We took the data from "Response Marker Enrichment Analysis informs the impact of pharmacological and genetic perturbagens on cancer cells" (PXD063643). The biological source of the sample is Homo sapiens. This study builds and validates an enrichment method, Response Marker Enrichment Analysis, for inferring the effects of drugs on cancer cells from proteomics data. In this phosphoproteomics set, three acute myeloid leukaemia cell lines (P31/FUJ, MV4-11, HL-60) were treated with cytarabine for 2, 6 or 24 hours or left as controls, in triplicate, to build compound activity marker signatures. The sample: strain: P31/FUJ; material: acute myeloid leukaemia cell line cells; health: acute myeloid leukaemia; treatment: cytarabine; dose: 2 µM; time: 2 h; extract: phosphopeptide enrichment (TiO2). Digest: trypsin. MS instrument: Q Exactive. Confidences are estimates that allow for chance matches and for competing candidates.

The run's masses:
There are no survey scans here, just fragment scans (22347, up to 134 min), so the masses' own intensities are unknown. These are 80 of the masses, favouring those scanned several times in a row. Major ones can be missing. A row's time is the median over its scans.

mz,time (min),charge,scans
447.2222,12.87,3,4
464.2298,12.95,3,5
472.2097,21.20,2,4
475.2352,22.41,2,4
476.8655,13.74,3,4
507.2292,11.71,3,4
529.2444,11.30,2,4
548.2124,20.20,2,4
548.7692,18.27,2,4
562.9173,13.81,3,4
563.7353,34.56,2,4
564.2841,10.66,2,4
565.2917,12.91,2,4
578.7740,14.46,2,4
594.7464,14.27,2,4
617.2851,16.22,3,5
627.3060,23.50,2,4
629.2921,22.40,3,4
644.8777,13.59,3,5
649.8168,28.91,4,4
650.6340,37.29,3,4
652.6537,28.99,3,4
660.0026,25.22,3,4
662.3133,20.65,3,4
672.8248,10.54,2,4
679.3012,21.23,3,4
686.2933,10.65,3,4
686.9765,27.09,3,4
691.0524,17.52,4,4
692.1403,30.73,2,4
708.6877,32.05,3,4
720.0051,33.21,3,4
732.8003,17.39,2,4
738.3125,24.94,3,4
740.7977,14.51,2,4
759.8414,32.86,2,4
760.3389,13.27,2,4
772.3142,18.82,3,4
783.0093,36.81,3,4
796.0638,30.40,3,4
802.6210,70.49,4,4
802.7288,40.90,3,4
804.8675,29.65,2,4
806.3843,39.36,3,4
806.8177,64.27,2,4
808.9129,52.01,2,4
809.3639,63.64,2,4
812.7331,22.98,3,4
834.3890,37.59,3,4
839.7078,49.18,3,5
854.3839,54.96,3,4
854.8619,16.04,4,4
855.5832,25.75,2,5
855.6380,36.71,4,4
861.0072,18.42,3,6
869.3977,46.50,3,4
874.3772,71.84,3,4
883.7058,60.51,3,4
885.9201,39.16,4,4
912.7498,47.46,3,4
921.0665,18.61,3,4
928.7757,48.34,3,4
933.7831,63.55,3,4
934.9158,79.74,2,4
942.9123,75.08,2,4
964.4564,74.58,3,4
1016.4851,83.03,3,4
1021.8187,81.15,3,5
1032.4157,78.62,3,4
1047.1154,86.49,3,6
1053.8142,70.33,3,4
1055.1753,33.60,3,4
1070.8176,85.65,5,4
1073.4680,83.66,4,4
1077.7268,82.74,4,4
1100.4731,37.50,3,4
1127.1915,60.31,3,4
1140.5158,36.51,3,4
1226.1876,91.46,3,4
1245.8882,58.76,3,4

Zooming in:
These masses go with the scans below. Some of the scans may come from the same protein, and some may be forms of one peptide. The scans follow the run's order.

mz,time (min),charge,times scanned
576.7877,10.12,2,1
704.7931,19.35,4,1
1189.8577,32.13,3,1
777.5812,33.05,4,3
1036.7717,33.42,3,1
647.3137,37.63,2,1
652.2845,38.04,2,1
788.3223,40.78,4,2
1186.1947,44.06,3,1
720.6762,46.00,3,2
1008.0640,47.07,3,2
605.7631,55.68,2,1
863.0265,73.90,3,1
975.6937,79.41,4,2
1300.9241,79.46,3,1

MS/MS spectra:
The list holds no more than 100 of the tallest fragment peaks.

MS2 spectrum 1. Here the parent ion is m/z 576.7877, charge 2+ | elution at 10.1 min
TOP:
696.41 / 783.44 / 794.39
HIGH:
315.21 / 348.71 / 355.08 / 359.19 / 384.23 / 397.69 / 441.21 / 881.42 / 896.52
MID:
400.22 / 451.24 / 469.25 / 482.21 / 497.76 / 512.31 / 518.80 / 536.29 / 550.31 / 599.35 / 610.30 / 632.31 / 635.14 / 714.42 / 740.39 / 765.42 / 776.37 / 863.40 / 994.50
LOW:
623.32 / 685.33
Explained peaks: 315.21 y3 | 482.21 y4 | 610.30 y5 | 794.39 y7 | 397.69 y7^2 | 881.42 y8 | 441.21 y8^2 | 994.50 y9 | 497.76 y9^2 | 359.19 b4 | 384.23 y4-H3PO4 | 512.31 y5-H3PO4 | 599.35 y6-H3PO4 | 696.41 y7-H3PO4 | 776.37 y7-H2O | 348.71 y7-H3PO4^2 | 783.44 y8-H3PO4 | 863.40 y8-H2O | 896.52 y9-H3PO4 | 740.39 b8-H3PO4 | 400.22 int SPSK
Best candidate: SALSPSKS[+79.9663]PAK
Estimated confidence: confident
Runners-up: none

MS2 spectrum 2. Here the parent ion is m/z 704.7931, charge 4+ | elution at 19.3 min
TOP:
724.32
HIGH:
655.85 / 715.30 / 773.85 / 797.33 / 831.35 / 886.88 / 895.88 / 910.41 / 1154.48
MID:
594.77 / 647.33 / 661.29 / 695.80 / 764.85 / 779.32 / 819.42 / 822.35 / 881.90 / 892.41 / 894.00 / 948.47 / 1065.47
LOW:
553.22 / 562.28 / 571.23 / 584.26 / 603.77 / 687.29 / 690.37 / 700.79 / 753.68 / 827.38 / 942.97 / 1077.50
Explained peaks: 562.28 y5 | 690.37 y6 | 819.42 y7 | 948.47 y8 | 1077.50 y9 | 603.77 y10^2 | 661.29 y11^2 | 594.77 y10-H2O^2 | 695.80 y12-H3PO4^2 | 724.32 y13-H3PO4^2 | 773.85 y14-H3PO4^2 | 831.35 y15-H3PO4^2 | 895.88 y16-H3PO4^2 | 1065.47 y19-H3PO4^2 | 571.23 b5-H2O | 797.33 b7-H2O | 910.41 b8-H2O | 1154.48 b10-H2O
Best candidate: ESEDKPEIEDVGS[+79.9663]DEEEEKKDGDK
Estimated confidence: confident
Runners-up: none

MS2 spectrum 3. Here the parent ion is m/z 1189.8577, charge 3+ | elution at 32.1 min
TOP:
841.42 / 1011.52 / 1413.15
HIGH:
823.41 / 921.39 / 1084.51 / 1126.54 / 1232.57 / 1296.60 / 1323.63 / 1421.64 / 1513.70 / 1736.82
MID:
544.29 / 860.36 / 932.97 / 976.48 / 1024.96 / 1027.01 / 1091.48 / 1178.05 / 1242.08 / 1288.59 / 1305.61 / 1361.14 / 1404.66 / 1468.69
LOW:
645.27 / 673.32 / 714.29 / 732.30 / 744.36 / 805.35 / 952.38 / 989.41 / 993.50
Explained peaks: 544.29 y5 | 673.32 y6 | 744.36 y7 | 841.42 y8 | 1011.52 y10 | 1126.54 y11 | 645.27 b6 | 732.30 b7 | 860.36 b8 | 823.41 y8-H2O | 993.50 y10-H2O | 1323.63 y13-H2O | 1736.82 y17-H2O | 932.97 y18-H2O^2 | 976.48 y19-H3PO4^2 | 1027.01 y20-H3PO4^2 | 1084.51 y21-H3PO4^2 | 1305.61 y24-H3PO4^2 | 1413.15 y26-H3PO4^2 | 714.29 b7-H2O
Best candidate: VSEEAESQQQWDTS[+79.9663]KGEQVSQN[+0.9840]GLPAEQGSPR
Estimated confidence: probable
Runners-up: none

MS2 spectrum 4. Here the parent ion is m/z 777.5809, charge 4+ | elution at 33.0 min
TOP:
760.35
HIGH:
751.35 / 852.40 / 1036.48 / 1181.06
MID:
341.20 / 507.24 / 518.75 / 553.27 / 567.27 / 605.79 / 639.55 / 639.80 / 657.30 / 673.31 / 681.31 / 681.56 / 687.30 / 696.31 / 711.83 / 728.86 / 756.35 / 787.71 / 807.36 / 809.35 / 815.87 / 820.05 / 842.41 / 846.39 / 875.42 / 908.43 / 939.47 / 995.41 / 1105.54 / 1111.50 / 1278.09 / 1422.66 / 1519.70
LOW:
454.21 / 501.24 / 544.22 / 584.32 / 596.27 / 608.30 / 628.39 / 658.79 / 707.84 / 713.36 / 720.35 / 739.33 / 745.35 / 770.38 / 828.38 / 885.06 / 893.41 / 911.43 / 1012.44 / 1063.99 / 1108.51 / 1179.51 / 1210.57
Explained peaks: 341.20 y3 | 584.32 y5 | 713.36 y6 | 828.38 y7 | 809.35 y14^2 | 1012.44 y9-H3PO4 | 1111.50 y10-H3PO4 | 1210.57 y11-H3PO4 | 605.79 y11-H3PO4^2 | 1422.66 y13-H3PO4 | 711.83 y13-H3PO4^2 | 1519.70 y14-H3PO4 | 760.35 y14-H3PO4^2 | 893.41 y16-H3PO4^2 | 1063.99 y19-H3PO4^2 | 1181.06 y21-H3PO4^2 | 507.24 b10-H3PO4^2 | 745.35 b14-H3PO4^2
Best candidate: TGEPS[+79.9663]PPHDILHEPPDVVS[+79.9663]DDEKDHGK
Estimated confidence: probable
Runners-up: T[+79.9663]GEPSPPHDILHEPPDVVS[+79.9663]DDEKDHGK (unlikely)

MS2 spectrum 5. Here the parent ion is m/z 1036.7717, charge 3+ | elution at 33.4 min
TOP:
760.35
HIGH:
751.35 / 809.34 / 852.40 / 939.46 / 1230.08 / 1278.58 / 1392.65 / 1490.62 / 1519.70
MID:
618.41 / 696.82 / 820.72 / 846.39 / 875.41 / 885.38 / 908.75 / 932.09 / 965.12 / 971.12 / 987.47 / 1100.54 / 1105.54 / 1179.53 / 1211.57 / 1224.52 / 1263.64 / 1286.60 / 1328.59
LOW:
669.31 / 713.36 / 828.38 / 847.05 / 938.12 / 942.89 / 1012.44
Explained peaks: 713.36 y6 | 828.38 y7 | 809.34 y14^2 | 1224.52 b11 | 1490.62 b13 | 1519.70 y14-H3PO4 | 760.35 y14-H3PO4^2 | 1392.65 b13-H3PO4 | 696.82 b13-H3PO4^2
Best candidate: TGEPS[+79.9663]PPHDILHEPPDVVS[+79.9663]DDEKDHGK picked at isotope +1
Estimated confidence: possible
Runners-up: T[+79.9663]GEPSPPHDILHEPPDVVS[+79.9663]DDEKDHGK picked at isotope +1 (unlikely)

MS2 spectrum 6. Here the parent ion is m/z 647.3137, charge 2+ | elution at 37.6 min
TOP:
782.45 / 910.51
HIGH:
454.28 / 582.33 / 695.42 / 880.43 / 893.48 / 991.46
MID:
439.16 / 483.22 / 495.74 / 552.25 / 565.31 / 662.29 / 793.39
Explained peaks: 439.16 y3 | 552.25 y4 | 793.39 y6 | 880.43 y7 | 454.28 y4-H3PO4 | 582.33 y5-H3PO4 | 695.42 y6-H3PO4 | 782.45 y7-H3PO4 | 910.51 y8-H3PO4 | 991.46 y8-NH3 | 495.74 y8-H2O^2 | 483.22 b5-H2O
Best candidate: DAVQSLQLS[+79.9663]PR
Estimated confidence: confident
Runners-up: none

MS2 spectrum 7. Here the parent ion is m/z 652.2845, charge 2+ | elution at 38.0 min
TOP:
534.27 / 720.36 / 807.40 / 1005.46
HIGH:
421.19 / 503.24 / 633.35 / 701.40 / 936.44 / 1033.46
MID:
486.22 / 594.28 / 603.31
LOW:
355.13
Explained peaks: 421.19 y3 | 534.27 y4 | 633.35 y5 | 720.36 y6 | 807.40 y7 | 936.44 y8 | 1005.46 y9-H3PO4 | 503.24 y9-H3PO4^2 | 486.22 b5-H3PO4
Best candidate: SLS[+79.9663]ESSVIMDR
Estimated confidence: confident
Runners-up: none

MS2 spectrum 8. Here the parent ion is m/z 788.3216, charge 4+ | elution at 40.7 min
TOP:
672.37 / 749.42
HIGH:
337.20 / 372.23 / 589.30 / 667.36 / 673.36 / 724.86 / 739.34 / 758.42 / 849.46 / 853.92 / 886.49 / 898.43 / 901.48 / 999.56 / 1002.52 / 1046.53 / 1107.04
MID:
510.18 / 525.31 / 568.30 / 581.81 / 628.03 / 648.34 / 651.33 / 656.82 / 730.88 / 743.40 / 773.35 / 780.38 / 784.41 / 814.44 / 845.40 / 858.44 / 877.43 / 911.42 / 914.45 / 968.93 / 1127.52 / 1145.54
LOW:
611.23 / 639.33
Explained peaks: 749.42 y7 | 886.49 y8 | 999.56 y9 | 581.81 y10^2 | 667.36 y12^2 | 724.86 y13^2 | 853.92 y15^2 | 911.42 y16^2 | 968.93 y17^2 | 780.38 y14-H2O^2 | 845.40 y15-NH3^2
Best candidate: KSGVS[+79.9663]SDNEDDDDEEDGNYLHPSLFASK
Estimated confidence: unlikely
Runners-up: KS[+79.9663]GVSSDNEDDDDEEDGNYLHPSLFASK (unlikely); KSGVSS[+79.9663]DNEDDDDEEDGNYLHPSLFASK (unlikely)

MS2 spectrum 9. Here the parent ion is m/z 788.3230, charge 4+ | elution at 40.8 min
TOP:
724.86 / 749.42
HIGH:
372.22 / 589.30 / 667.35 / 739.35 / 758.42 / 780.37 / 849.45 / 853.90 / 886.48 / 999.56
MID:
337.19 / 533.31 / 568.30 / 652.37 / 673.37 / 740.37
Explained peaks: 652.37 y6 | 749.42 y7 | 886.48 y8 | 999.56 y9 | 667.35 y12^2 | 724.86 y13^2 | 853.90 y15^2 | 372.22 b4 | 780.37 y14-H2O^2
Best candidate: KSGVSS[+79.9663]DNEDDDDEEDGNYLHPSLFASK
Estimated confidence: possible
Runners-up: KSGVS[+79.9663]SDNEDDDDEEDGNYLHPSLFASK (possible); KS[+79.9663]GVSSDNEDDDDEEDGNYLHPSLFASK (unlikely)

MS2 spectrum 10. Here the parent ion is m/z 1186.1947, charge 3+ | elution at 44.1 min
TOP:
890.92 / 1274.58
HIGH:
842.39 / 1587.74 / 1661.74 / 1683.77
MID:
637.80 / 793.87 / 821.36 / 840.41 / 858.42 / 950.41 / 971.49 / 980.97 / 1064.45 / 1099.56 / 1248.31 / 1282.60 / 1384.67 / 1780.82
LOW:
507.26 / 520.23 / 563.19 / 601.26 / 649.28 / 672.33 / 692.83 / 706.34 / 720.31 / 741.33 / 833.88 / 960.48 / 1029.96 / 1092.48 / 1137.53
Explained peaks: -
Best candidate: no reliable match

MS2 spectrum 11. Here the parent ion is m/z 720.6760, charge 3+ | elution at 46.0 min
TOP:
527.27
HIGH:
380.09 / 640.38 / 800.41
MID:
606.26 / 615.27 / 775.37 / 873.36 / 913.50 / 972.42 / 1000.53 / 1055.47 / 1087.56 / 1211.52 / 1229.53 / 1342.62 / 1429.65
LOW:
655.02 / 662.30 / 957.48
Explained peaks: 640.38 y6 | 800.41 y7 | 913.50 y8 | 1000.53 y9 | 1087.56 y10 | 873.36 b8 | 972.42 b9 | 662.30 b7-H3PO4 | 775.37 b8-H3PO4 | 1055.47 b10-H2O | 1229.53 b12-H2O | 615.27 b12-H2O^2 | 1342.62 b13-H2O
Best candidate: VDS[+79.9663]PSHGLVTSSLC[+57.0215]IPSPAR
Estimated confidence: likely
Runners-up: VDSPS[+79.9663]HGLVTSSLC[+57.0215]IPSPAR (unlikely)

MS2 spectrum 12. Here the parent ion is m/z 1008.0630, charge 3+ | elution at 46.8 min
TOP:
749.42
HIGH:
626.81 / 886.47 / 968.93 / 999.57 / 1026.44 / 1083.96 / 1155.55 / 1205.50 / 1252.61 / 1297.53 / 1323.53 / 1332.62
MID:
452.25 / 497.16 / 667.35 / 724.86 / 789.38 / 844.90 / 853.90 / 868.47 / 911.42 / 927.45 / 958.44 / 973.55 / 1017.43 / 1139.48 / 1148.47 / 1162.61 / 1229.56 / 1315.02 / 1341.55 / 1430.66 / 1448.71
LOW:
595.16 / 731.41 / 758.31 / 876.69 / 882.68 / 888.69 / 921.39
Explained peaks: 452.25 y4 | 749.42 y7 | 886.47 y8 | 999.57 y9 | 1162.61 y10 | 667.35 y12^2 | 1448.71 y13 | 724.86 y13^2 | 789.38 y14^2 | 853.90 y15^2 | 911.42 y16^2 | 968.93 y17^2 | 1026.44 y18^2 | 1083.96 y19^2 | 1148.47 y20^2 | 1205.50 y21^2 | 731.41 y7-H2O | 868.47 y8-H2O | 844.90 y15-H2O^2 | 1017.43 y18-H2O^2 | 1139.48 y20-H2O^2 | 1297.53 y23-H3PO4^2
Best candidate: SGVSS[+79.9663]DNEDDDDEEDGNYLHPSLFASK
Estimated confidence: possible
Runners-up: SGVS[+79.9663]SDNEDDDDEEDGNYLHPSLFASK (possible); S[+79.9663]GVSSDNEDDDDEEDGNYLHPSLFASK (unlikely)

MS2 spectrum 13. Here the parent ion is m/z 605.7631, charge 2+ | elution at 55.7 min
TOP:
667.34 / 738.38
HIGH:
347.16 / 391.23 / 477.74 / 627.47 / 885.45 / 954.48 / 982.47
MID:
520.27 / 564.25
Explained peaks: 391.23 y3 | 520.27 y4 | 667.34 y5 | 738.38 y6 | 885.45 y7 | 954.48 y8-H3PO4 | 477.74 y8-H3PO4^2
Best candidate: SAS[+79.9663]FAFEFPK
Estimated confidence: confident
Runners-up: none

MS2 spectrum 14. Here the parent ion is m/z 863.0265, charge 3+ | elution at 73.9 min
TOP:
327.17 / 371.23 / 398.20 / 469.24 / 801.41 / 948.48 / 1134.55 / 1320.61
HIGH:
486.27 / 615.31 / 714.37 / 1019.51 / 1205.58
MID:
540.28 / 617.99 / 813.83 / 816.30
Explained peaks: 486.27 y4 | 615.31 y5 | 714.37 y6 | 801.41 y7 | 948.48 y8 | 1019.51 y9 | 1134.55 y10 | 1205.58 y11 | 1320.61 y12 | 327.17 b4 | 398.20 b5 | 469.24 b6 | 540.28 b7
Best candidate: [+42.0106]-AAAAAAAGDS[+79.9663]DSWDADAFSVEDPVR
Estimated confidence: likely
Runners-up: [+42.0106]-AAAAAAAGDSDS[+79.9663]WDADAFSVEDPVR (unlikely)

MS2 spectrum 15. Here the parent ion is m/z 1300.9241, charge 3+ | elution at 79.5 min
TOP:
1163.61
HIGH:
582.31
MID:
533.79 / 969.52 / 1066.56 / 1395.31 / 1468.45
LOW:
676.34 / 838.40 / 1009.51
Explained peaks: 969.52 y8 | 1066.56 y9 | 533.79 y9^2 | 1163.61 y10 | 582.31 y10^2 | 676.34 int PPPQQQ
Best candidate: SVNEDDNPPS[+79.9663]PIGGDM[+15.9949]MDSLISQLQPPPQQQPFPK picked at isotope +1
Estimated confidence: unlikely
Runners-up: SVNEDDNPPSPIGGDM[+15.9949]MDSLIS[+79.9663]QLQPPPQQQPFPK picked at isotope +1 (unlikely); SVNEDDNPPSPIGGDM[+15.9949]MDS[+79.9663]LISQLQPPPQQQPFPK picked at isotope +1 (unlikely); S[+79.9663]VNEDDNPPSPIGGDMM[+15.9949]DSLISQLQPPPQQQPFPK picked at isotope +1 (unlikely)

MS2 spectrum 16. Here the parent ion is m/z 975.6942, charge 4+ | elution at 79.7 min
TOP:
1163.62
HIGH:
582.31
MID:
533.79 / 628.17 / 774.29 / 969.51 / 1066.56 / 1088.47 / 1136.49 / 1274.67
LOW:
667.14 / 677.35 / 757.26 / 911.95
Explained peaks: 969.51 y8 | 1066.56 y9 | 533.79 y9^2 | 1163.62 y10 | 582.31 y10^2 | 774.29 b7 | 757.26 b7-NH3
Best candidate: SVNEDDNPPS[+79.9663]PIGGDM[+15.9949]MDSLISQLQPPPQQQPFPK
Estimated confidence: unlikely
Runners-up: SVNEDDNPPS[+79.9663]PIGGDMM[+15.9949]DSLISQLQPPPQQQPFPK (unlikely); SVNEDDNPPSPIGGDM[+15.9949]MDSLIS[+79.9663]QLQPPPQQQPFPK (unlikely); SVNEDDNPPSPIGGDM[+15.9949]MDS[+79.9663]LISQLQPPPQQQPFPK (unlikely)

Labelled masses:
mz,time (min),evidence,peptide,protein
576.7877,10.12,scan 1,SALSPSKS[+79.9663]PAK,RANBP2 (or a close relative)
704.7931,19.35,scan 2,ESEDKPEIEDVGS[+79.9663]DEEEEKKDGDK,HSP90AA1
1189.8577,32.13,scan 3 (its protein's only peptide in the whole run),VSEEAESQQQWDTS[+79.9663]KGEQVSQN[+0.9840]GLPAEQGSPR,SPTBN1 (rests on one peptide)
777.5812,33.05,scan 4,TGEPS[+79.9663]PPHDILHEPPDVVS[+79.9663]DDEKDHGK (site uncertain),RALBP1
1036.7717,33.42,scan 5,TGEPS[+79.9663]PPHDILHEPPDVVS[+79.9663]DDEKDHGK picked at isotope +1 (only a guess),"RALBP1, if the peptide is right"
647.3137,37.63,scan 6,DAVQSLQLS[+79.9663]PR,RASAL3
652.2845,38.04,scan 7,SLS[+79.9663]ESSVIMDR,ZNF106
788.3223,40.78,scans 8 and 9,KSGVSS[+79.9663]DNEDDDDEEDGNYLHPSLFASK (site uncertain),SFSWAP
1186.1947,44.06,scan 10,not assigned,-
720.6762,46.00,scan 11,VDS[+79.9663]PSHGLVTSSLC[+57.0215]IPSPAR (site uncertain),DAXX
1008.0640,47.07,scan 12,SGVSS[+79.9663]DNEDDDDEEDGNYLHPSLFASK (site uncertain),SFSWAP
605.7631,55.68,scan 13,SAS[+79.9663]FAFEFPK,PRAG1
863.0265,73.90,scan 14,[+42.0106]-AAAAAAAGDS[+79.9663]DSWDADAFSVEDPVR (site uncertain),EIF3J
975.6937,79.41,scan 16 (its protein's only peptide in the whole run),SVNEDDNPPS[+79.9663]PIGGDM[+15.9949]MDSLISQLQPPPQQQPFPK (only a guess),"MED14, if the peptide is right (rests on one peptide)"
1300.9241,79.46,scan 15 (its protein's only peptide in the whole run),SVNEDDNPPS[+79.9663]PIGGDM[+15.9949]MDSLISQLQPPPQQQPFPK picked at isotope +1 (only a guess),"MED14, if the peptide is right (rests on one peptide)"

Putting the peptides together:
- Scans 8, 9 and 12: 2 peptides of Splicing factor, suppressor of white-apricot homolog (SFSWAP, Q12872). These scans cover residues 278-305 of its 951 residues.